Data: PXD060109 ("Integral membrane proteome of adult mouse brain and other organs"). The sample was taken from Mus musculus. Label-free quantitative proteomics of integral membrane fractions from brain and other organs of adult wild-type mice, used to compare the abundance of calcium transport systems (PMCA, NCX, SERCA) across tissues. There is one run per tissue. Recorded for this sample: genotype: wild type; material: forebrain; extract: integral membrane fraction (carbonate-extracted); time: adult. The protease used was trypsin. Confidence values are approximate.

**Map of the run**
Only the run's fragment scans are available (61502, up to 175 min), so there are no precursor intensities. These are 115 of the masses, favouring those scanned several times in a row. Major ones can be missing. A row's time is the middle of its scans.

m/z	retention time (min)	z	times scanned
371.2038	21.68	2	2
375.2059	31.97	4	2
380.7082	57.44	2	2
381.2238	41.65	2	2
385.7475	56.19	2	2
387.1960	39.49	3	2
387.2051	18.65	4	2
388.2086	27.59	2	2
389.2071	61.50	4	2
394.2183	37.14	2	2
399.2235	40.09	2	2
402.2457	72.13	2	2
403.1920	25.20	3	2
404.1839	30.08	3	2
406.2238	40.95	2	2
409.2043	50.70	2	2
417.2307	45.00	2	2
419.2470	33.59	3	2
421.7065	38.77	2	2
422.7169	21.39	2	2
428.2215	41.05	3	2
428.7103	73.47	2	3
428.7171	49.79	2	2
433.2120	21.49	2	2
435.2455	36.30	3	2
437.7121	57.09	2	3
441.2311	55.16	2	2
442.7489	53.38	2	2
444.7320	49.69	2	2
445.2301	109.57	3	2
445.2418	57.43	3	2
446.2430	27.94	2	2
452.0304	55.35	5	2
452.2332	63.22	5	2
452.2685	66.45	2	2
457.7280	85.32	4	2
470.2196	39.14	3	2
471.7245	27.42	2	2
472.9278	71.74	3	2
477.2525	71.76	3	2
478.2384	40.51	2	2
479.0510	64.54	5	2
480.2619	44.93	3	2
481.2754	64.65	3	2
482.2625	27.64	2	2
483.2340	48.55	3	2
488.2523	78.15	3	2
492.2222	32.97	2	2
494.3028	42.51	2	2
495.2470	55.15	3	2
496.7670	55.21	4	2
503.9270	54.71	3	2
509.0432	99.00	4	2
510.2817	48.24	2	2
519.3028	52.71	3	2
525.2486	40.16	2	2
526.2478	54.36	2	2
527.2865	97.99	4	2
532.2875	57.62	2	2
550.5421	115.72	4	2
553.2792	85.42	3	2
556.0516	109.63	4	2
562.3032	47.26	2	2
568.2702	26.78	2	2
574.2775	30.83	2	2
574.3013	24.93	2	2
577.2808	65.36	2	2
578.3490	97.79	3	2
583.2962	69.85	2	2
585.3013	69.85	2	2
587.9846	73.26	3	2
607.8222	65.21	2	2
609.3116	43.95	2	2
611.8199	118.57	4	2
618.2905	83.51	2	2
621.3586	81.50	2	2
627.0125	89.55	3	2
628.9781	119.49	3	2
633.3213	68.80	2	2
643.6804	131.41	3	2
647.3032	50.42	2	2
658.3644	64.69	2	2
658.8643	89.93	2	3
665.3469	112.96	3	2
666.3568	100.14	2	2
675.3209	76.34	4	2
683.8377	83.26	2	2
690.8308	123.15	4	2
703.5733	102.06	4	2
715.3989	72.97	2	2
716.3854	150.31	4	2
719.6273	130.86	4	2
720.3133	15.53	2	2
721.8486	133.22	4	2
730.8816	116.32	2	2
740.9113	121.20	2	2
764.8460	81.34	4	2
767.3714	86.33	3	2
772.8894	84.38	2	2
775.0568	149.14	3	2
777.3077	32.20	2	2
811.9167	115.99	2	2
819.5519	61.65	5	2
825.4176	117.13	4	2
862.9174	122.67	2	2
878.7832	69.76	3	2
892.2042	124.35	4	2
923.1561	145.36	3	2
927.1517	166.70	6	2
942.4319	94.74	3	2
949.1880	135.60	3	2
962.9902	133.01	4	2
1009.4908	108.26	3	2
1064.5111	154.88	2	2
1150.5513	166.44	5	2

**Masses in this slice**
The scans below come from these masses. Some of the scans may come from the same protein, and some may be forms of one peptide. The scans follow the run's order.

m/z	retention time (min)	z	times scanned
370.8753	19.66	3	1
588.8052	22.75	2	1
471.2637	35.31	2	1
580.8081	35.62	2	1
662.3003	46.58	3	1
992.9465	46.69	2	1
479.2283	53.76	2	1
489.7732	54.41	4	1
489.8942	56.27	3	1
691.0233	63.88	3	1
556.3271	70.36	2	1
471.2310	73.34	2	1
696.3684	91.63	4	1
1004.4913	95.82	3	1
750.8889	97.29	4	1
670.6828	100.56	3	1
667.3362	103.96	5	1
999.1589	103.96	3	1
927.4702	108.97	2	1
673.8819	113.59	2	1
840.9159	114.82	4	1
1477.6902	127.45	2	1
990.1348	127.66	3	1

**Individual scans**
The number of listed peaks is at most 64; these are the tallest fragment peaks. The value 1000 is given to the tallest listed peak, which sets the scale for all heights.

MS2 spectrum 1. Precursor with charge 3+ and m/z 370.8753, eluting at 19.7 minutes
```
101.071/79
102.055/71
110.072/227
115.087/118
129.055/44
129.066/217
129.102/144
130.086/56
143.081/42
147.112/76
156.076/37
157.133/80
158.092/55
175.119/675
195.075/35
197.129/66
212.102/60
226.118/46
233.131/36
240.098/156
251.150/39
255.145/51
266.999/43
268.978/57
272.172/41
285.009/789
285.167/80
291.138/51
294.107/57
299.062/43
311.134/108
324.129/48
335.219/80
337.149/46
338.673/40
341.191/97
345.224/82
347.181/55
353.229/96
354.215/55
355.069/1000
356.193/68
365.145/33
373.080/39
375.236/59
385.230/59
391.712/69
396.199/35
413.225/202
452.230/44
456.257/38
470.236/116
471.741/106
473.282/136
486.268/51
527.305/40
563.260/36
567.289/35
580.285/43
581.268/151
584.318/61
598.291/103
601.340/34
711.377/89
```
Proposed peptide: RQQPQQGLR
Estimated confidence: firm
Source protein: Atlastin-2 (Atl2, Q6PA06)
Peak labels:
* 101.071 = imm. Q
* 158.092 = y1-NH3+
* 175.119 = y1+
* 285.167 = b2+
* 341.191 = y6-NH3++
* 345.224 = y3+
* 385.230 = a3+
* 396.199 = b3-NH3+
* 413.225 = b3+
* 456.257 = y4-NH3+
* 473.282 = y4+
* 584.318 = y5-NH3+
* 601.340 = y5+

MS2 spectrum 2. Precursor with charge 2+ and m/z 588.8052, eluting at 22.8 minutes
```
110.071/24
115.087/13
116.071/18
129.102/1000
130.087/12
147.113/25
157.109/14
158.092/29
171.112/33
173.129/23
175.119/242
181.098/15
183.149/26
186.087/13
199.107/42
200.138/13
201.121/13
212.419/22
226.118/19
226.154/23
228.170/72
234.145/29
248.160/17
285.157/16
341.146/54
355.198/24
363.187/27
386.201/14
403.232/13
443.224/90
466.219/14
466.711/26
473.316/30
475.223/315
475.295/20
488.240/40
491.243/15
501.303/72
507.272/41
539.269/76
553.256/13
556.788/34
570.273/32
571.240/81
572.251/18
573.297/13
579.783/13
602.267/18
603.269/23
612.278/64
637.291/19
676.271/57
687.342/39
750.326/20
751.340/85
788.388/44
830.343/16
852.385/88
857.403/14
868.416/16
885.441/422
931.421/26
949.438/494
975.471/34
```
Proposed peptide: VKPTNSM(+15.99)IDR
Estimated confidence: firm
Source protein: Neural cell adhesion molecule L1 (L1cam, P11627)
Peak labels:
* 157.109 = y1-H2O+
* 158.092 = y1-NH3+
* 175.119 = y1+
* 228.170 = b2+
* 386.201 = y3-NH3+
* 403.232 = y3+
* 443.224 = y8-CH4SO++
* 466.219 = y8-H2O++
* 466.711 = y8-NH3++
* 475.223 = y8++
* 507.272 = y9-CH4SO++
* 539.269 = y9++
* 573.297 = y5-CH4SO+
* 637.291 = y5+
* 687.342 = y6-CH4SO+
* 751.340 = y6+
* 788.388 = y7-CH4SO+
* 852.385 = y7+
* 885.441 = y8-CH4SO+
* 931.421 = y8-H2O+
* 949.438 = y8+

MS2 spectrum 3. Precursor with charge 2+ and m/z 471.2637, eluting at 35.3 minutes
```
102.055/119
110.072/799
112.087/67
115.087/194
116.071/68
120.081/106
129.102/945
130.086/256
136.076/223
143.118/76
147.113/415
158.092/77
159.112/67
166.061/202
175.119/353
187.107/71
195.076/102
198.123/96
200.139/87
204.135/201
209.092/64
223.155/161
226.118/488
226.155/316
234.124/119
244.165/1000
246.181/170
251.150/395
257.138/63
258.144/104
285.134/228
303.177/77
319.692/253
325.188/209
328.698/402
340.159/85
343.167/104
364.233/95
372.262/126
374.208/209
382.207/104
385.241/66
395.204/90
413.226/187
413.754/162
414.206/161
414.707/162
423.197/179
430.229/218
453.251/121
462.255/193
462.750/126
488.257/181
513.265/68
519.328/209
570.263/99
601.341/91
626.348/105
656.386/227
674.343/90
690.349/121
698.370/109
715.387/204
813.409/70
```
Proposed peptide: DGIHFKPK
Estimated confidence: firm
Source protein: Neural cell adhesion molecule L1 (L1cam, P11627)
Peak labels:
* 110.072 = imm. H
* 120.081 = imm. F
* 129.102 = y1-H2O+
* 130.086 = y1-NH3+
* 147.113 = y1+
* 226.155 = y2-H2O+
* 244.165 = y2+
* 258.144 = a3+
* 328.698 = y5++
* 372.262 = y3+
* 385.241 = y6++
* 395.204 = a4+
* 413.226 = int. HFK
* 413.754 = y7++
* 423.197 = b4+
* 462.255 = p-H2O++
* 462.750 = p-NH3++
* 519.328 = y4+
* 570.263 = b5+
* 656.386 = y5+
* 698.370 = b6+

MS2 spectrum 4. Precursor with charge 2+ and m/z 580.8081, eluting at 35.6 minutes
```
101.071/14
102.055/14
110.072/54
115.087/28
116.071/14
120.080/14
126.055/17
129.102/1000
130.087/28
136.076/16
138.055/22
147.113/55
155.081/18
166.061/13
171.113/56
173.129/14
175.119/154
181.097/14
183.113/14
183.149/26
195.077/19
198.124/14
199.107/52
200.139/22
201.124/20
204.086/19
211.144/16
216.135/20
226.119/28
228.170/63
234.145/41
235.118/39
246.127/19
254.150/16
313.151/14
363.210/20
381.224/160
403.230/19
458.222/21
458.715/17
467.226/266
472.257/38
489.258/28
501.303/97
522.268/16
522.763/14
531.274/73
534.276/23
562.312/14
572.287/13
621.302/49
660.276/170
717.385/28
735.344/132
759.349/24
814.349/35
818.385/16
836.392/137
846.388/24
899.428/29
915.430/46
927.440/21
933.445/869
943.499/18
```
Relative to scan 2, the neutral mass is about 15.99 Da lighter. Recurring here: scan 2's b2+, y1+ and y3+. Moved by the same mass, divided by the ion's charge: scan 2's y5+ to 621.302, y6+ to 735.344, y7+ to 836.392, y8+ to 933.445, y8++ to 467.226.
Proposed peptide: VKPTNSMIDR
Estimated confidence: firm
Source protein: Neural cell adhesion molecule L1 (L1cam, P11627)
Peak labels:
* 171.113 = int. PT-CO
* 175.119 = y1+
* 181.097 = int. PT-H2O
* 199.107 = int. PT
* 211.144 = b2-NH3+
* 228.170 = b2+
* 313.151 = int. PTN
* 403.230 = y3+
* 458.222 = y8-H2O++
* 458.715 = y8-NH3++
* 467.226 = y8++
* 522.268 = y9-H2O++
* 522.763 = y9-NH3++
* 531.274 = y9++
* 621.302 = y5+
* 735.344 = y6+
* 818.385 = y7-H2O+
* 836.392 = y7+
* 915.430 = y8-H2O+
* 933.445 = y8+
Likely co-fragmented peptide: RQEMDPGLSK/2 at m/z 580.79, with y1+ 147.113, y2+ 234.145, y5+ 501.303, b5+ 660.276, b7+ 814.349, b8+ 927.440

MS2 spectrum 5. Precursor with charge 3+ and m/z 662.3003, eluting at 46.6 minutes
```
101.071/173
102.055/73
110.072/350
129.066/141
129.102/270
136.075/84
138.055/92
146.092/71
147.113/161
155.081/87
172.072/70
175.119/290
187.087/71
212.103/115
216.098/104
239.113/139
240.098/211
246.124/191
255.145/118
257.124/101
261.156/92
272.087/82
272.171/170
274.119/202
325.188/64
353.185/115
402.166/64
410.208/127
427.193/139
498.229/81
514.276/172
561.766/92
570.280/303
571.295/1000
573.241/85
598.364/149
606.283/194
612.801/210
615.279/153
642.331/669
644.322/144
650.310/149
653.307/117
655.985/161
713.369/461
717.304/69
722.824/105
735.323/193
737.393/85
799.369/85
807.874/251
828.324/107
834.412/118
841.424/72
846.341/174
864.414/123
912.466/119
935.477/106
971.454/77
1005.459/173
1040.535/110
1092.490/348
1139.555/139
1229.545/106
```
Proposed peptide: SWGSGGGQEPGGSQAAGGGQPR
Estimated confidence: good
Source protein: RELT-like protein 2 (Rell2, Q8BRJ3)
Peak labels:
* 101.071 = imm. Q
* 102.055 = imm. E
* 172.072 = int. GGG
* 175.119 = y1+
* 212.103 = int. PGG
* 246.124 = a2+
* 255.145 = y2-NH3+
* 257.124 = int. AAGG
* 272.171 = y2+
* 274.119 = b2+
* 427.193 = int. PGGSQ
* 498.229 = int. PGGSQA
* 514.276 = y5+
* 561.766 = y13-NH3++
* 570.280 = y13++
* 571.295 = y6+
* 642.331 = y7+
* 713.369 = y8+
* 828.324 = b9-H2O+
* 841.424 = y9+
* 846.341 = b9+
* 1139.555 = y13+

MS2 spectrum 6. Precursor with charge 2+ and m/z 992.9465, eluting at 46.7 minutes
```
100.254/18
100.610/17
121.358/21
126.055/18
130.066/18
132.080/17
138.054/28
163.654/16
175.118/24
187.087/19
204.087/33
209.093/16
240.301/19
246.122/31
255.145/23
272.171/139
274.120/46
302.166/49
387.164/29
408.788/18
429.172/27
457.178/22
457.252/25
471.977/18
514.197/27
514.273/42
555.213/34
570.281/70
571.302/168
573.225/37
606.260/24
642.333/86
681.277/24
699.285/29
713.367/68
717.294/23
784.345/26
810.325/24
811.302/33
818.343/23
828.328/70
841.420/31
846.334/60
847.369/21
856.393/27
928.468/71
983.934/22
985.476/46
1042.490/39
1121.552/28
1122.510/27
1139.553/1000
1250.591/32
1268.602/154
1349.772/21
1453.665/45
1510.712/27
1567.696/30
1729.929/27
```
The same neutral mass as scan 5, at another charge and at about the same time. Recurring here: scan 5's y2+, y5+, y6+, y7+, y8+, y9+, y13+ and y13++.
Proposed peptide: SWGSGGGQEPGGSQAAGGGQPR
Estimated confidence: firm
Source protein: RELT-like protein 2 (Rell2, Q8BRJ3)
Peak labels:
* 175.118 = y1+
* 246.122 = a2+
* 255.145 = y2-NH3+
* 272.171 = y2+
* 274.120 = b2+
* 457.178 = b5-H2O+
* 457.252 = y4+
* 514.197 = b6-H2O+
* 514.273 = y5+
* 570.281 = y13++
* 571.302 = y6+
* 642.333 = y7+
* 699.285 = b8-H2O+
* 713.367 = y8+
* 717.294 = b8+
* 818.343 = a9+
* 828.328 = b9-H2O+
* 841.420 = y9+
* 846.334 = b9+
* 847.369 = y20-H2O++
* 856.393 = y20++
* 928.468 = y10+
* 983.934 = p-H2O++
* 985.476 = y11+
* 1042.490 = y12+
* 1121.552 = y13-H2O+
* 1122.510 = y13-NH3+
* 1139.553 = y13+
* 1250.591 = y14-H2O+
* 1268.602 = y14+
* 1453.665 = y16+
* 1510.712 = y17+
* 1567.696 = y18+

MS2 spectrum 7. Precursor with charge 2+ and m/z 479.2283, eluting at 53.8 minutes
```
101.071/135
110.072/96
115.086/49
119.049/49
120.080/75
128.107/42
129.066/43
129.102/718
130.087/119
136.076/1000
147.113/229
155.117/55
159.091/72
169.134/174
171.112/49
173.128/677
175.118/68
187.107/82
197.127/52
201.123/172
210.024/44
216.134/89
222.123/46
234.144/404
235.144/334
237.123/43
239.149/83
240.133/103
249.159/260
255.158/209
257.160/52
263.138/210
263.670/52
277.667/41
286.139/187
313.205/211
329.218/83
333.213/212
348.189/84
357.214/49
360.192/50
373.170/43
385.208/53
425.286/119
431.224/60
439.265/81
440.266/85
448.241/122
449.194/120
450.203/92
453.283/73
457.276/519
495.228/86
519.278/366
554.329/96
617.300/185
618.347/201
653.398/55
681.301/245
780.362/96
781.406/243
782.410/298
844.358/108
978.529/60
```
Proposed peptide: IYWM(+15.99)NSK
Estimated confidence: firm
Source protein: Neural cell adhesion molecule L1 (L1cam, P11627)
Peak labels:
* 129.102 = y1-H2O+
* 130.087 = y1-NH3+
* 136.076 = imm. Y
* 147.113 = y1+
* 159.091 = imm. W
* 216.134 = y2-H2O+
* 234.144 = y2+
* 249.159 = a2+
* 348.189 = y3+
* 431.224 = y4-CH4SO+
* 495.228 = y4+
* 617.300 = y5-CH4SO+
* 681.301 = y5+
* 780.362 = y6-CH4SO+
* 844.358 = y6+
Likely co-fragmented peptide: TVKQPVYVADVSK/3 at m/z 478.61, with b2+ 201.123, b3+ 329.218, y3+ 333.213, y4+ 448.241, b4+ 457.276, y5+ 519.278, b5+ 554.329, y6+ 618.347, b6+ 653.398, y7+ 781.406

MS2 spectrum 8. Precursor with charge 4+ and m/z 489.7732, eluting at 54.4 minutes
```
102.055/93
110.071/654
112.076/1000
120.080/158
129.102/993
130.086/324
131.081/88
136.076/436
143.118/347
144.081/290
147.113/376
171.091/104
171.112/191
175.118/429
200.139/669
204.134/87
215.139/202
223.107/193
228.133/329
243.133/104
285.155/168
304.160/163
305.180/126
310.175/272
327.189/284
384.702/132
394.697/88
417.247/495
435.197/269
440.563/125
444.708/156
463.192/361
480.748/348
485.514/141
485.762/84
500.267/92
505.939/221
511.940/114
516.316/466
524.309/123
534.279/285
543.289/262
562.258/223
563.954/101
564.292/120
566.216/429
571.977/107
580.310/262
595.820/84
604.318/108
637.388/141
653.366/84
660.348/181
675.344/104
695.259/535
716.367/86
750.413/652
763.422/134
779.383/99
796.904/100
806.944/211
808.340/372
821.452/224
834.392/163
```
Proposed peptide: KNTSSNRPLSPHLTIYK
Estimated confidence: firm
Source protein: Succinate dehydrogenase cytochrome b560 subunit, mitochondrial (Sdhc, Q9CZB0)
Peak labels:
* 110.071 = imm. H
* 129.102 = y1-H2O+
* 130.086 = y1-NH3+
* 136.076 = imm. Y
* 147.113 = y1+
* 310.175 = y2+
* 394.697 = b7++
* 440.563 = b12+++
* 485.514 = p-NH3++++
* 485.762 = p-NH3++++ 13C
* 511.940 = b14+++
* 524.309 = y4+
* 534.279 = b10-H2O++
* 543.289 = b10++
* 571.977 = y15+++
* 637.388 = y5+
* 660.348 = b12++
* 763.422 = y13++
* 806.944 = y14++

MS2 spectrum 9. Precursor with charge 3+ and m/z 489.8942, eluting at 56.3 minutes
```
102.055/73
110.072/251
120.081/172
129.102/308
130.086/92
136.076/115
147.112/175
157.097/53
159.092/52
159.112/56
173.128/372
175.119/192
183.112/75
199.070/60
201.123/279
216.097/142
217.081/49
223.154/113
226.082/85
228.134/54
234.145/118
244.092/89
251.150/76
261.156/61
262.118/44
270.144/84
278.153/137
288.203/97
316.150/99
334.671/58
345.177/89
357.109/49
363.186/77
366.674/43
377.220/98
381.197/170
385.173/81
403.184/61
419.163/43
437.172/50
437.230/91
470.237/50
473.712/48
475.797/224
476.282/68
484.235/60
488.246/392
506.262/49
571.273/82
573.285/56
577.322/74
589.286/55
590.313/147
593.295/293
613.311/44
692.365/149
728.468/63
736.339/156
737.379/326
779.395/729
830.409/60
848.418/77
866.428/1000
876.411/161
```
Proposed peptide: WLHPSDPM(+15.99)PTDR
Estimated confidence: good
Source protein: Neural cell adhesion molecule L1 (L1cam, P11627)
Peak labels:
* 110.072 = imm. H
* 159.092 = imm. W
* 175.119 = y1+
* 334.671 = y6-CH4SO++
* 366.674 = y6++
* 437.230 = b3+
* 470.237 = y4-H2O+
* 488.246 = y4+
* 736.339 = b6+
Likely co-fragmented peptide: ISSVSEVMK/2 at m/z 490.26, with y1+ 147.112, b2+ 201.123, y2+ 278.153, y3+ 377.220, y4+ 506.262, y5+ 593.295, y6+ 692.365, y7+ 779.395, y8+ 866.428

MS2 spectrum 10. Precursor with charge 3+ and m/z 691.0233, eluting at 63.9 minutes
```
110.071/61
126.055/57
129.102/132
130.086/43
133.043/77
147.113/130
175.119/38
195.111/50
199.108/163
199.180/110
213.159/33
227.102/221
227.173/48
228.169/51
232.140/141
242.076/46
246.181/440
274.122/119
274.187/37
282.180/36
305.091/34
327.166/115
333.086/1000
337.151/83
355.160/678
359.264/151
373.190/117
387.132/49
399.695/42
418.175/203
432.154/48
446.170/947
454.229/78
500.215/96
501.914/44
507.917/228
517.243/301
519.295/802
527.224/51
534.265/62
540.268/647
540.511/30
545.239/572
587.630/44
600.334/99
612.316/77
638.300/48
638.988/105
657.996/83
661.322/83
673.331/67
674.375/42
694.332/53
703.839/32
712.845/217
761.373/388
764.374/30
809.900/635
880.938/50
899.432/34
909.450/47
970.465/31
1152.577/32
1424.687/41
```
Proposed peptide: LLPEPPPSQAAATHSVQN(+0.98)GR
Estimated confidence: good
Source protein: RELT-like protein 2 (Rell2, Q8BRJ3)
Peak labels:
* 110.071 = imm. H
* 175.119 = y1+
* 199.180 = a2+
* 227.173 = b2+
* 232.140 = y2+
* 399.695 = y7++
* 661.322 = y6+
* 703.839 = y14-H2O++
* 712.845 = y14++
* 761.373 = y15++
* 809.900 = y16++
* 899.432 = y8+
* 970.465 = y9+
* 1424.687 = y14+

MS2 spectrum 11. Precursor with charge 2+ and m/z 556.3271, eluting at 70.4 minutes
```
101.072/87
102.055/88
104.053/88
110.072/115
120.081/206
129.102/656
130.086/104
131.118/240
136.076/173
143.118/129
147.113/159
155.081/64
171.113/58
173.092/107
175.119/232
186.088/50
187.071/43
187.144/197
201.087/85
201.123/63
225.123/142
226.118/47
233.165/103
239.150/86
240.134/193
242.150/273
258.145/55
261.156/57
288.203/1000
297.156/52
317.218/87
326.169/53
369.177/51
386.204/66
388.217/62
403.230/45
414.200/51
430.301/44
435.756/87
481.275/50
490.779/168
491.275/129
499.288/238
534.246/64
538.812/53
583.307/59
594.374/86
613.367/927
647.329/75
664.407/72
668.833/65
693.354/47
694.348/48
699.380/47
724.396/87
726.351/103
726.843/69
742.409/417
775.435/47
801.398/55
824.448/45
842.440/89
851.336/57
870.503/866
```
Proposed peptide: IQKEPIDLR
Estimated confidence: firm
Source protein: Neural cell adhesion molecule L1 (L1cam, P11627)
Peak labels:
* 101.072 = imm. Q
* 102.055 = imm. E
* 175.119 = y1+
* 225.123 = b2-NH3+
* 240.134 = int. KE-H2O
* 242.150 = b2+
* 258.145 = int. KE
* 288.203 = y2+
* 326.169 = int. PID
* 386.204 = y3-NH3+
* 403.230 = y3+
* 435.756 = y7++
* 481.275 = b4-H2O+
* 490.779 = y8-H2O++
* 491.275 = y8-NH3++
* 499.288 = b4+
* 613.367 = y5+
* 724.396 = y6-H2O+
* 742.409 = y6+
* 824.448 = b7+
* 870.503 = y7+

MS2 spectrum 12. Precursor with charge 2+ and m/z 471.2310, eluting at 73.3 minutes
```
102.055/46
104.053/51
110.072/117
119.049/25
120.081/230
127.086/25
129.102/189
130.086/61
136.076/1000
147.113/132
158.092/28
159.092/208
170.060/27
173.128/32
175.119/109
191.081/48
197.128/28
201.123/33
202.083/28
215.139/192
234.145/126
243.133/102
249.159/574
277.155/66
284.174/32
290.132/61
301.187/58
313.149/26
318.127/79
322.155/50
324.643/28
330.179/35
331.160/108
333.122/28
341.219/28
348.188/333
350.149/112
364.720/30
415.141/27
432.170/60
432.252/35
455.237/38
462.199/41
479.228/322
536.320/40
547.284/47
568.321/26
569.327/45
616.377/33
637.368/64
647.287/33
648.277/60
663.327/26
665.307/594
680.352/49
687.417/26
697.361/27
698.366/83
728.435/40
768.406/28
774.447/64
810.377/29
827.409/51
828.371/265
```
Compared with scan 7, this peptide measures about 15.99 Da lighter. Recurring here: that scan's y1+, y2+ and y3+. Moved by the same mass: that scan's y4+ to 479.228, y5+ to 665.307, y6+ to 828.371.
Proposed peptide: IYWMNSK
Estimated confidence: firm
Source protein: Neural cell adhesion molecule L1 (L1cam, P11627)
Peak labels:
* 104.053 = imm. M
* 129.102 = y1-H2O+
* 130.086 = y1-NH3+
* 136.076 = imm. Y
* 147.113 = y1+
* 159.092 = imm. W
* 202.083 = int. NS
* 234.145 = y2+
* 249.159 = a2+
* 277.155 = b2+
* 290.132 = int. WM-CO
* 318.127 = int. WM
* 322.155 = int. YW-CO
* 324.643 = y5-NH3++
* 330.179 = y3-H2O+
* 331.160 = y3-NH3+
* 333.122 = int. MNS
* 348.188 = y3+
* 350.149 = int. YW
* 432.170 = int. WMN
* 462.199 = y4-NH3+
* 479.228 = y4+
* 648.277 = y5-NH3+
* 665.307 = y5+
* 828.371 = y6+

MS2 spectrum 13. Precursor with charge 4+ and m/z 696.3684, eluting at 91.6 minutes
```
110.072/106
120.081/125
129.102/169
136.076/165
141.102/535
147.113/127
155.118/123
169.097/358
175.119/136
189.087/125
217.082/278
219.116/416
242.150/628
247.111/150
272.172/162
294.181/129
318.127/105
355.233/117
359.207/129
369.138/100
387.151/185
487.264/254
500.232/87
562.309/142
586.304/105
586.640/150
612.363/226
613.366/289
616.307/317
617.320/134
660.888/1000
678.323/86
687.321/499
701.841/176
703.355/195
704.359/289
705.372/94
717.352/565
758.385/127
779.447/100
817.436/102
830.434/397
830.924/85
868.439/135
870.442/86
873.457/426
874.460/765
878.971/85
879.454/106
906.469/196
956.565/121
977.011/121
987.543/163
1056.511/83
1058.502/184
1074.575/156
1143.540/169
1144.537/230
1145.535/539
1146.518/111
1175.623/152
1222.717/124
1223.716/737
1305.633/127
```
Proposed peptide: IQIPDEYKGHHVLEPPVITEQSPR
Estimated confidence: good
Source protein: Neural cell adhesion molecule L1 (L1cam, P11627)
Peak labels:
* 110.072 = imm. H
* 136.076 = imm. Y
* 175.119 = y1+
* 242.150 = b2+
* 272.172 = y2+
* 294.181 = int. PPV
* 355.233 = b3+
* 359.207 = y3+
* 487.264 = y4+
* 562.309 = y10++
* 586.304 = b15+++
* 586.640 = b15+++ 13C
* 616.307 = y5+
* 717.352 = y6+
* 830.434 = y7+
* 870.442 = b15-NH3++
* 977.011 = b17++

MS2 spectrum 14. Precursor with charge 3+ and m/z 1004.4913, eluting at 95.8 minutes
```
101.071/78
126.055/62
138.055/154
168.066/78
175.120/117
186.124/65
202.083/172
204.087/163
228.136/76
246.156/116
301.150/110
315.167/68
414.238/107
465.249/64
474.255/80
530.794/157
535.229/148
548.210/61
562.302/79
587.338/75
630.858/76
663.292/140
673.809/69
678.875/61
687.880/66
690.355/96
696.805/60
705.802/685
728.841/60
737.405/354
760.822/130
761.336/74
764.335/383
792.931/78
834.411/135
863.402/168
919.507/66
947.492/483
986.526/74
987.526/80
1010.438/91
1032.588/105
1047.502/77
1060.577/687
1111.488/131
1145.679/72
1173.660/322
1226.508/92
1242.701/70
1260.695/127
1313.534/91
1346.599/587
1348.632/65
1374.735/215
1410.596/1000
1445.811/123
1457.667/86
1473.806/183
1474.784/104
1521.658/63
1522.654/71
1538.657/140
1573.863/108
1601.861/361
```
Proposed peptide: YRIEQGSLILSNVQPSDTM(+15.99)VTQC(+57.02)EAR
Estimated confidence: firm
Source protein: a variant or close relative of Neural cell adhesion molecule L1 (L1cam, P11627)
Peak labels:
* 101.071 = imm. Q
* 175.120 = y1+
* 202.083 = int. SN
* 228.136 = int. VQ
* 246.156 = y2+
* 301.150 = int. SNV
* 315.167 = int. LSN
* 465.249 = b8-H2O++
* 474.255 = b8++
* 530.794 = b9++
* 535.229 = y4+
* 562.302 = b4+
* 587.338 = b10++
* 630.858 = b11++
* 663.292 = y5+
* 687.880 = b12++
* 690.355 = b5+
* 696.805 = y12-H2O++
* 705.802 = y12++
* 737.405 = b13++
* 760.822 = y13-H2O++
* 764.335 = y6+
* 792.931 = b14-NH3++
* 834.411 = b7+
* 863.402 = y7+
* 947.492 = b8+
* 1010.438 = y8+
* 1032.588 = a9+
* 1060.577 = b9+
* 1111.488 = y9+
* 1173.660 = b10+
* 1226.508 = y10+
* 1260.695 = b11+
* 1313.534 = y11+
* 1346.599 = y12-CH4SO+
* 1374.735 = b12+
* 1410.596 = y12+
* 1445.811 = a13+
* 1473.806 = b13+
* 1538.657 = y13+
* 1573.863 = a14+
* 1601.861 = b14+

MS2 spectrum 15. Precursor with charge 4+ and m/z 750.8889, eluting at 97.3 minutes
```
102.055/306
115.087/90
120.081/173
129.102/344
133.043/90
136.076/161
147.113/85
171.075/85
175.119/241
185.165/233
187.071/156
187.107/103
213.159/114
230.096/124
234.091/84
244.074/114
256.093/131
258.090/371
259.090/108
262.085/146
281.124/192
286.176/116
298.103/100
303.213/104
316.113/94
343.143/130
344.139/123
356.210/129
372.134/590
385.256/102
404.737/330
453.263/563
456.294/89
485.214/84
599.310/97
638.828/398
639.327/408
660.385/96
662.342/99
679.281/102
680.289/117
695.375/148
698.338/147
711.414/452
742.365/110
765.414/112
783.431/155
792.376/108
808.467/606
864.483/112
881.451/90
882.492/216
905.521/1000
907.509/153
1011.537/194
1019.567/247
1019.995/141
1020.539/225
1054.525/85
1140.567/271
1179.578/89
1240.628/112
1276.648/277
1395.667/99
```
Proposed peptide: ETVKPVEVEEGESVVLPC(+57.02)NPPPSAAPLR
Estimated confidence: firm
Source protein: a variant or close relative of Neural cell adhesion molecule L1 (L1cam, P11627)
Peak labels:
* 102.055 = a1+
* 133.043 = imm. C(cam)
* 175.119 = y1+
* 185.165 = int. VL-CO
* 187.071 = int. EG
* 187.107 = int. SV
* 213.159 = int. VL
* 230.096 = int. PC(+57.02)-CO
* 258.090 = int. PC(+57.02)
* 259.090 = int. EE
* 286.176 = int. SVV
* 298.103 = int. EEG-H2O
* 316.113 = int. EEG
* 356.210 = y7++
* 372.134 = int. PC(+57.02)N
* 385.256 = y3+
* 404.737 = y8++
* 453.263 = y9++
* 456.294 = y4+
* 599.310 = b11++
* 638.828 = y12++
* 639.327 = y12++ 13C
* 695.375 = y13++
* 698.338 = b13-H2O++
* 711.414 = y7+
* 765.414 = b7-H2O+
* 783.431 = b7+
* 808.467 = y8+
* 864.483 = b8-H2O+
* 882.492 = b8+
* 905.521 = y9+
* 1011.537 = b9+
* 1019.567 = y10+
* 1140.567 = b10+
* 1276.648 = y12+
* 1395.667 = b13-H2O+

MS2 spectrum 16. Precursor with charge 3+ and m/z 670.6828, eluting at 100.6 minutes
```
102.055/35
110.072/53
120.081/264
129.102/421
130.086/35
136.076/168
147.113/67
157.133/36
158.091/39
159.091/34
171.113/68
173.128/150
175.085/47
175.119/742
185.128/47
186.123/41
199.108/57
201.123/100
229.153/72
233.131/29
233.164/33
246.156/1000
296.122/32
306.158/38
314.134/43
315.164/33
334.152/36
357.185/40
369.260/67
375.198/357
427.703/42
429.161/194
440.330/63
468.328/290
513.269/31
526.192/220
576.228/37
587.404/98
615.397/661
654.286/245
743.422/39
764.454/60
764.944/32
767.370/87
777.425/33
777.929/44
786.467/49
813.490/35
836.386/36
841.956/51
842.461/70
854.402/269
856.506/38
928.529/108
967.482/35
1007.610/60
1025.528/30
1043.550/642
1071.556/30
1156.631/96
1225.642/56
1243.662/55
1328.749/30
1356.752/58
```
Proposed peptide: RLVVFPTDDISLKC(+47.98)EAR
Estimated confidence: good
Source protein: Neural cell adhesion molecule L1 (L1cam, P11627)
Peak labels:
* 102.055 = imm. E
* 120.081 = imm. F
* 158.091 = y1-NH3+
* 171.113 = int. PT-CO
* 173.128 = int. IS-CO
* 175.119 = y1+
* 199.108 = int. PT
* 201.123 = int. IS
* 246.156 = y2+
* 296.122 = int. PTD-H2O
* 314.134 = int. PTD
* 357.185 = y3-H2O+
* 369.260 = b3+
* 375.198 = y3+
* 427.703 = y7++
* 429.161 = int. PTDD
* 440.330 = a4+
* 468.328 = b4+
* 513.269 = b9-H2O++
* 526.192 = y4+
* 587.404 = a5+
* 615.397 = b5+
* 654.286 = y5+
* 767.370 = y6+
* 813.490 = b7+
* 836.386 = y7-H2O+
* 854.402 = y7+
* 928.529 = b8+
* 967.482 = y8+
* 1043.550 = b9+
* 1156.631 = b10+
* 1243.662 = b11+
* 1328.749 = a12+
* 1356.752 = b12+

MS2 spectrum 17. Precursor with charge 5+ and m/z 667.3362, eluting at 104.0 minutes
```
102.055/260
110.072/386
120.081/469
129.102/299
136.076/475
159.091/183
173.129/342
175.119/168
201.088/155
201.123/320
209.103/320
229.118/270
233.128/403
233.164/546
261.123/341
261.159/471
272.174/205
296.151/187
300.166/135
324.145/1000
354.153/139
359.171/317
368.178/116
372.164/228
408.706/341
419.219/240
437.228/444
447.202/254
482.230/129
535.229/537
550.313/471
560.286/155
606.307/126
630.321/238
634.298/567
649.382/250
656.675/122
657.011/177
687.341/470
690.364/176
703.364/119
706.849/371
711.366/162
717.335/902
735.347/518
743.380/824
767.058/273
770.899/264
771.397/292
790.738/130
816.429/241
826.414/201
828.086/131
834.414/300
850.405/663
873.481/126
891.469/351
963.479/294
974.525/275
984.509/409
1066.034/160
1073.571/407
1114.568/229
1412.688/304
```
Proposed peptide: HAYYVTVEAAPYWLQKPQSHLYGPGETAR
Estimated confidence: firm
Source protein: Neural cell adhesion molecule L1 (L1cam, P11627)
Peak labels:
* 102.055 = imm. E
* 110.072 = imm. H
* 136.076 = imm. Y
* 159.091 = imm. W
* 173.129 = int. VT-CO
* 175.119 = y1+
* 201.088 = int. EA
* 201.123 = int. VT
* 209.103 = b2+
* 229.118 = int. VE
* 233.128 = int. PY-CO
* 261.123 = int. PY
* 354.153 = b3-H2O+
* 359.171 = b6-H2O++
* 368.178 = b6++
* 372.164 = b3+
* 408.706 = b7-H2O++
* 447.202 = int. PYW
* 482.230 = b8++
* 535.229 = b4+
* 560.286 = int. PYWL
* 606.307 = a5+
* 630.321 = y6+
* 634.298 = b5+
* 656.675 = y17+++
* 657.011 = y17+++ 13C
* 687.341 = y7+
* 706.849 = y13++
* 717.335 = b6-H2O+
* 735.347 = b6+
* 743.380 = y19+++
* 767.058 = y20+++
* 770.899 = y14++
* 771.397 = y14++ 13C
* 826.414 = y15-NH3++
* 834.414 = b7+
* 850.405 = y8+
* 891.469 = y16++
* 984.509 = y17++
* 1066.034 = y18++
* 1114.568 = y19++
* 1412.688 = y13+

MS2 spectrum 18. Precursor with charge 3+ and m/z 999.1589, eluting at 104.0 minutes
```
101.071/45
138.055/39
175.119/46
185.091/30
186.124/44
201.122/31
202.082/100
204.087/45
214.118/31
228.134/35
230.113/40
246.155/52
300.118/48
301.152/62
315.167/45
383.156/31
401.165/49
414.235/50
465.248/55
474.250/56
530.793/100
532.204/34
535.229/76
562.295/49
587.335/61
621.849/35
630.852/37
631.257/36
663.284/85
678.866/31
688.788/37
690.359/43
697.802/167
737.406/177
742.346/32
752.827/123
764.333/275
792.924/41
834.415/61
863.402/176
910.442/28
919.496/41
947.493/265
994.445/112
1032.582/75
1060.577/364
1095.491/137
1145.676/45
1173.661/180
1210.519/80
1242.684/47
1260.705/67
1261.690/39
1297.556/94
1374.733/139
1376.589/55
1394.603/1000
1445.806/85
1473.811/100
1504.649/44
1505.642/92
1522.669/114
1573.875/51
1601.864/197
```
Relative to scan 14, the neutral mass is about 16.00 Da lighter. Recurring here: that scan's b13++, b14+, y1+, y2+, y4+, y5+, y6+ and y7+. Moved by the same mass: scan 14's y8+ to 994.445, y9+ to 1095.491, y10+ to 1210.519, y11+ to 1297.556, y12+ to 1394.603.
Proposed peptide: YRIEQGSLILSNVQPSDTMVTQC(+57.02)EAR
Estimated confidence: firm
Source protein: a variant or close relative of Neural cell adhesion molecule L1 (L1cam, P11627)
Peak labels:
* 101.071 = imm. Q
* 175.119 = y1+
* 185.091 = int. PS
* 186.124 = int. NV-CO
* 201.122 = int. SL
* 202.082 = int. SN
* 214.118 = int. NV
* 228.134 = int. VQ
* 230.113 = int. TQ
* 246.155 = y2+
* 300.118 = int. PSD
* 301.152 = int. SNV
* 315.167 = int. LSN
* 401.165 = int. PSDT
* 414.235 = int. LSNV
* 465.248 = b8-H2O++
* 474.250 = b8++
* 530.793 = b9++
* 532.204 = int. PSDTM
* 535.229 = y4+
* 562.295 = b4+
* 587.335 = b10++
* 621.849 = b11-H2O++
* 630.852 = b11++
* 663.284 = y5+
* 678.866 = b12-H2O++
* 690.359 = b5+
* 697.802 = y12++
* 737.406 = b13++
* 752.827 = y13-H2O++
* 764.333 = y6+
* 792.924 = b14-NH3++
* 834.415 = b7+
* 863.402 = y7+
* 919.496 = a8+
* 947.493 = b8+
* 994.445 = y8+
* 1032.582 = a9+
* 1060.577 = b9+
* 1095.491 = y9+
* 1173.661 = b10+
* 1210.519 = y10+
* 1242.684 = b11-H2O+
* 1260.705 = b11+
* 1297.556 = y11+
* 1374.733 = b12+
* 1376.589 = y12-H2O+
* 1394.603 = y12+
* 1445.806 = a13+
* 1473.811 = b13+
* 1504.649 = y13-H2O+
* 1505.642 = y13-NH3+
* 1522.669 = y13+
* 1573.875 = a14+
* 1601.864 = b14+

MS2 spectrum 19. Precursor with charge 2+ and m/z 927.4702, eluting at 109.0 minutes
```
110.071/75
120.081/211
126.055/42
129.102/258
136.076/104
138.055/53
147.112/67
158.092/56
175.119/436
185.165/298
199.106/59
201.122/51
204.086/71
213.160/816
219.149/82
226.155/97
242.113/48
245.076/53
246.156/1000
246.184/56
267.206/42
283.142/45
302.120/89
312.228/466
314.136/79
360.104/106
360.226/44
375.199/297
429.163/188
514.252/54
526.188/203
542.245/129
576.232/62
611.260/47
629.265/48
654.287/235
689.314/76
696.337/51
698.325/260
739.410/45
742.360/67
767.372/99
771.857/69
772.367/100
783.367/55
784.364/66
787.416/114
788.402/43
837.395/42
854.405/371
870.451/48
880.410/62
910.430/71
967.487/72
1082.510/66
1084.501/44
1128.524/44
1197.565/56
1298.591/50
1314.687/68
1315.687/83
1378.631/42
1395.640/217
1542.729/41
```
Compared with scan 16, this peptide measures about 156.10 Da lighter. The peaks in common include scan 16's y1+, y2+, y3+, y4+, y5+, y6+, y7+ and y8+. Shifted by that mass: scan 16's b3+ to 213.160 (b2+ here), b4+ to 312.228 (b3+ here).
Proposed peptide: LVVFPTDDISLKC(+47.98)EAR
Estimated confidence: good
Source protein: Neural cell adhesion molecule L1 (L1cam, P11627)
Peak labels:
* 120.081 = imm. F
* 158.092 = y1-NH3+
* 175.119 = y1+
* 185.165 = a2+
* 199.106 = int. PT
* 201.122 = int. IS
* 213.160 = b2+
* 246.156 = y2+
* 312.228 = b3+
* 314.136 = int. PTD
* 375.199 = y3+
* 429.163 = int. PTDD
* 526.188 = y4+
* 542.245 = int. PTDDI
* 654.287 = y5+
* 689.314 = y12-H2O++
* 698.325 = y12++
* 767.372 = y6+
* 771.857 = y13++
* 854.405 = y7+
* 967.487 = y8+
* 1082.510 = y9+
* 1298.591 = y11+
* 1395.640 = y12+

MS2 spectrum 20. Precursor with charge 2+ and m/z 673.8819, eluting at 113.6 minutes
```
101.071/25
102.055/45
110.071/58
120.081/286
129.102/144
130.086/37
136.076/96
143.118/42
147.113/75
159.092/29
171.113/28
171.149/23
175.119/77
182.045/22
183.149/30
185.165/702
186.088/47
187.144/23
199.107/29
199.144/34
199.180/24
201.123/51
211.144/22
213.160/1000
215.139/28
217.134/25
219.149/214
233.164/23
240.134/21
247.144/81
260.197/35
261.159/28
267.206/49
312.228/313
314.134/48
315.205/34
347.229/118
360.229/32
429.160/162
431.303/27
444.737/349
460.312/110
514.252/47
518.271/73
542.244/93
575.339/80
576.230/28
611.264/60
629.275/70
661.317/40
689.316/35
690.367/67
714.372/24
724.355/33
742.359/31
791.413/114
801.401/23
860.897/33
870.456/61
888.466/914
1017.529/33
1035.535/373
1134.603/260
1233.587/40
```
Compared with scan 19, the neutral mass is about 507.18 Da lighter. Recurring here: that scan's b2+ and b3+. Shifted by that mass: scan 19's y5+ to 147.113 (y1+ here), y6+ to 260.197 (y2+ here), y7+ to 347.229 (y3+ here), y8+ to 460.312 (y4+ here), y9+ to 575.339 (y5+ here).
Proposed peptide: LVVFPTDDISLK
Estimated confidence: firm
Source protein: Neural cell adhesion molecule L1 (L1cam, P11627)
Peak labels:
* 120.081 = imm. F
* 129.102 = y1-H2O+
* 130.086 = y1-NH3+
* 147.113 = y1+
* 171.113 = int. PT-CO
* 171.149 = int. VV-CO
* 185.165 = a2+
* 199.107 = int. PT
* 199.144 = int. VV
* 201.123 = int. IS
* 213.160 = b2+
* 219.149 = int. VF-CO
* 247.144 = int. VF
* 260.197 = y2+
* 312.228 = b3+
* 314.134 = int. PTD
* 347.229 = y3+
* 429.160 = int. PTDD
* 444.737 = y8++
* 460.312 = y4+
* 518.271 = y9++
* 542.244 = int. PTDDI
* 575.339 = y5+
* 629.275 = int. PTDDIS
* 690.367 = y6+
* 791.413 = y7+
* 870.456 = y8-H2O+
* 888.466 = y8+
* 1017.529 = y9-H2O+
* 1035.535 = y9+
* 1134.603 = y10+

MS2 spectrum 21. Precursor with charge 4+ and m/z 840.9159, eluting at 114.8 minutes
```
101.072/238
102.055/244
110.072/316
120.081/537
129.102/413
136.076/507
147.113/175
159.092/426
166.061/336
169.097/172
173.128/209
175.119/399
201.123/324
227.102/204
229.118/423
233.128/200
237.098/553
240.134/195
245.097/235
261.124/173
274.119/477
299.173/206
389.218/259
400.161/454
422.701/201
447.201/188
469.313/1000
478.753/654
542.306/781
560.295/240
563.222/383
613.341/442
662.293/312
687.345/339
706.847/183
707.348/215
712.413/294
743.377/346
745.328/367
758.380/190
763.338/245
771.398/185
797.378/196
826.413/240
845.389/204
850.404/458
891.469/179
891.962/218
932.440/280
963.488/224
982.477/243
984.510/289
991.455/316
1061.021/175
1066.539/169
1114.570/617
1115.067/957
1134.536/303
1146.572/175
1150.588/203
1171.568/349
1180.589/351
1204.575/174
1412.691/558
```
Compared with scan 17, this peptide measures about 27.99 Da heavier. The peaks in common include that scan's y7+, y8+, y13+, y13++, y16++, y17++, y19++ and y19+++. Shifted by that mass: scan 17's b2+ to 237.098, b3+ to 400.161, b4+ to 563.222, b5+ to 662.293, b6+ to 763.338.
Proposed peptide: (+27.99)-HAYYVTVEAAPYWLQKPQSHLYGPGETAR
Estimated confidence: good
Source protein: Neural cell adhesion molecule L1 (L1cam, P11627)
Peak labels:
* 101.072 = imm. Q
* 102.055 = imm. E
* 110.072 = imm. H
* 136.076 = imm. Y
* 159.092 = imm. W
* 166.061 = b1+
* 175.119 = y1+
* 237.098 = b2+
* 240.134 = int. AAP
* 400.161 = b3+
* 422.701 = b7-H2O++
* 447.201 = int. PYW
* 563.222 = b4+
* 662.293 = b5+
* 687.345 = y7+
* 706.847 = y13++
* 707.348 = y13++ 13C
* 743.377 = y19+++
* 745.328 = b6-H2O+
* 763.338 = b6+
* 826.413 = y15-NH3++
* 850.404 = y8+
* 891.469 = y16++
* 963.488 = y9+
* 984.510 = y17++
* 991.455 = b8+
* 1114.570 = y19++
* 1115.067 = y19++ 13C
* 1412.691 = y13+

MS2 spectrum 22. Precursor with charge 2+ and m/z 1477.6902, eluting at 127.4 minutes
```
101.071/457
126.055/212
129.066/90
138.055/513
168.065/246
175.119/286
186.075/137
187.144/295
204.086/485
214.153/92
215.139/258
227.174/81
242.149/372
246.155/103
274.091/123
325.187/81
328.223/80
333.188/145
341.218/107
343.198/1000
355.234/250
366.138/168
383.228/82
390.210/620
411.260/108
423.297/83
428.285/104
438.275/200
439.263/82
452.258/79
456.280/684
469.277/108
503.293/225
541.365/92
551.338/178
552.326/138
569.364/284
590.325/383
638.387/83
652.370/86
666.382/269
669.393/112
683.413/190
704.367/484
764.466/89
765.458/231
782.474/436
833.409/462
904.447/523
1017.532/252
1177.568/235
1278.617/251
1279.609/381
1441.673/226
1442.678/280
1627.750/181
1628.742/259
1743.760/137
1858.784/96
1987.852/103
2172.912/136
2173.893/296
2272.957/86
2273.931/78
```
Proposed peptide: TLQLLNVGEEDDGEYTC(+57.02)LAENSLGSAR
Estimated confidence: firm
Source protein: Neural cell adhesion molecule L1 (L1cam, P11627)
Peak labels:
* 101.071 = imm. Q
* 175.119 = y1+
* 187.144 = a2+
* 214.153 = int. LQ-CO
* 215.139 = b2+
* 227.174 = int. LL
* 242.149 = int. LQ
* 246.155 = y2+
* 325.187 = b3-H2O+
* 333.188 = y3+
* 341.218 = int. LLN
* 343.198 = b3+
* 355.234 = int. LQL
* 390.210 = y4+
* 428.285 = a4+
* 438.275 = b4-H2O+
* 456.280 = b4+
* 469.277 = int. QLLN
* 503.293 = y5+
* 569.364 = b5+
* 590.325 = y6+
* 666.382 = b6-NH3+
* 683.413 = b6+
* 704.367 = y7+
* 764.466 = b7-H2O+
* 765.458 = b7-NH3+
* 782.474 = b7+
* 833.409 = y8+
* 904.447 = y9+
* 1017.532 = y10+
* 1177.568 = y11+
* 1278.617 = y12+
* 1441.673 = y13+
* 1442.678 = y13+ 13C
* 1627.750 = y15+
* 1628.742 = y15+ 13C
* 2172.912 = y20+

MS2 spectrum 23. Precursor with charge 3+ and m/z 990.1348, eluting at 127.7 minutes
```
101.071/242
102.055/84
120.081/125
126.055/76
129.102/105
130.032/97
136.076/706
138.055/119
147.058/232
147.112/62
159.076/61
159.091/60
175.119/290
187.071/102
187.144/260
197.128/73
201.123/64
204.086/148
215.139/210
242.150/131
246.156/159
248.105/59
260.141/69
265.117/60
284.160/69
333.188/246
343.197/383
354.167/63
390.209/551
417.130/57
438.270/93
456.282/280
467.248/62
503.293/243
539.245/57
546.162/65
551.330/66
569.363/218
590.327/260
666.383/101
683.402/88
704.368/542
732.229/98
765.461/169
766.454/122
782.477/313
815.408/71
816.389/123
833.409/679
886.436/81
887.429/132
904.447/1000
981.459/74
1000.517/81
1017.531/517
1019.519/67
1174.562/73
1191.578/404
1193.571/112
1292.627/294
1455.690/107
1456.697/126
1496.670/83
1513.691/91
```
Relative to scan 22, this peptide measures about 14.02 Da heavier. Shared peaks include scan 22's y3+, y4+, y5+, y6+, y7+, y8+, y9+ and y10+. Shifted by that mass: that scan's y11+ to 1191.578, y12+ to 1292.627, y13+ to 1455.690.
Proposed peptide: TLQLLNVGEEDDGEYTC(+71.04)LAENSLGSAR
Estimated confidence: good
Source protein: Neural cell adhesion molecule L1 (L1cam, P11627)
Peak labels:
* 101.071 = imm. Q
* 102.055 = imm. E
* 136.076 = imm. Y
* 159.076 = int. SA
* 175.119 = y1+
* 187.071 = int. GE
* 187.144 = a2+
* 197.128 = b2-H2O+
* 201.123 = int. SL
* 215.139 = b2+
* 242.150 = int. LQ
* 246.156 = y2+
* 265.117 = int. YT
* 333.188 = y3+
* 343.197 = b3+
* 390.209 = y4+
* 438.270 = b4-H2O+
* 456.282 = b4+
* 503.293 = y5+
* 569.363 = b5+
* 590.327 = y6+
* 666.383 = b6-NH3+
* 683.402 = b6+
* 704.368 = y7+
* 782.477 = b7+
* 815.408 = y8-H2O+
* 816.389 = y8-NH3+
* 833.409 = y8+
* 886.436 = y9-H2O+
* 887.429 = y9-NH3+
* 904.447 = y9+
* 1017.531 = y10+
* 1191.578 = y11+
* 1292.627 = y12+
* 1455.690 = y13+
* 1456.697 = y13+ 13C
* 1496.670 = b14-NH3+
* 1513.691 = b14+

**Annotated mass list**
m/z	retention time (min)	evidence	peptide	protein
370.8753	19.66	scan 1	RQQPQQGLR	Atl2
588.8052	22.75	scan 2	VKPTNSM(+15.99)IDR	L1cam
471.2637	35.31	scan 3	DGIHFKPK	L1cam
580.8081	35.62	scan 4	VKPTNSMIDR	L1cam
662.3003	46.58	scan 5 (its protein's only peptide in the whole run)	SWGSGGGQEPGGSQAAGGGQPR	Rell2 (rests on one peptide)
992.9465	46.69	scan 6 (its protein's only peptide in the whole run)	SWGSGGGQEPGGSQAAGGGQPR	Rell2 (rests on one peptide)
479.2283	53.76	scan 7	IYWM(+15.99)NSK	L1cam
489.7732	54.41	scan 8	KNTSSNRPLSPHLTIYK	Sdhc
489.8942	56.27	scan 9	WLHPSDPM(+15.99)PTDR	L1cam
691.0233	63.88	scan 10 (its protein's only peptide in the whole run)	LLPEPPPSQAAATHSVQN(+0.98)GR	Rell2 (rests on one peptide)
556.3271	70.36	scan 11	IQKEPIDLR	L1cam
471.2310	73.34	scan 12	IYWMNSK	L1cam
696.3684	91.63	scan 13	IQIPDEYKGHHVLEPPVITEQSPR	L1cam
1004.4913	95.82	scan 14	YRIEQGSLILSNVQPSDTM(+15.99)VTQC(+57.02)EAR	a variant or close relative of L1cam
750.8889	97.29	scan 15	ETVKPVEVEEGESVVLPC(+57.02)NPPPSAAPLR	a variant or close relative of L1cam
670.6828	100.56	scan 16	RLVVFPTDDISLKC(+47.98)EAR	L1cam
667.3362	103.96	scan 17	HAYYVTVEAAPYWLQKPQSHLYGPGETAR	L1cam
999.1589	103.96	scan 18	YRIEQGSLILSNVQPSDTMVTQC(+57.02)EAR	a variant or close relative of L1cam
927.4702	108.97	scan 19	LVVFPTDDISLKC(+47.98)EAR	L1cam
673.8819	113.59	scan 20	LVVFPTDDISLK	L1cam
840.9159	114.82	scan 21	(+27.99)-HAYYVTVEAAPYWLQKPQSHLYGPGETAR	L1cam
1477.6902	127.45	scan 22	TLQLLNVGEEDDGEYTC(+57.02)LAENSLGSAR	L1cam
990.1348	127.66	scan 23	TLQLLNVGEEDDGEYTC(+71.04)LAENSLGSAR	L1cam

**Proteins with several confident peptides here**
- Scans 2, 3, 4, 7, 9, 11, 12, 13, 14, 15, 16, 17, 18, 19, 20, 21, 22 and 23: 13 peptides of Neural cell adhesion molecule L1 (L1cam, P11627) or of its close relatives.
- Scans 5, 6 and 10: 2 peptides of RELT-like protein 2 (Rell2, Q8BRJ3). These scans cover residues 192-213 and 222-241 of its 303 residues.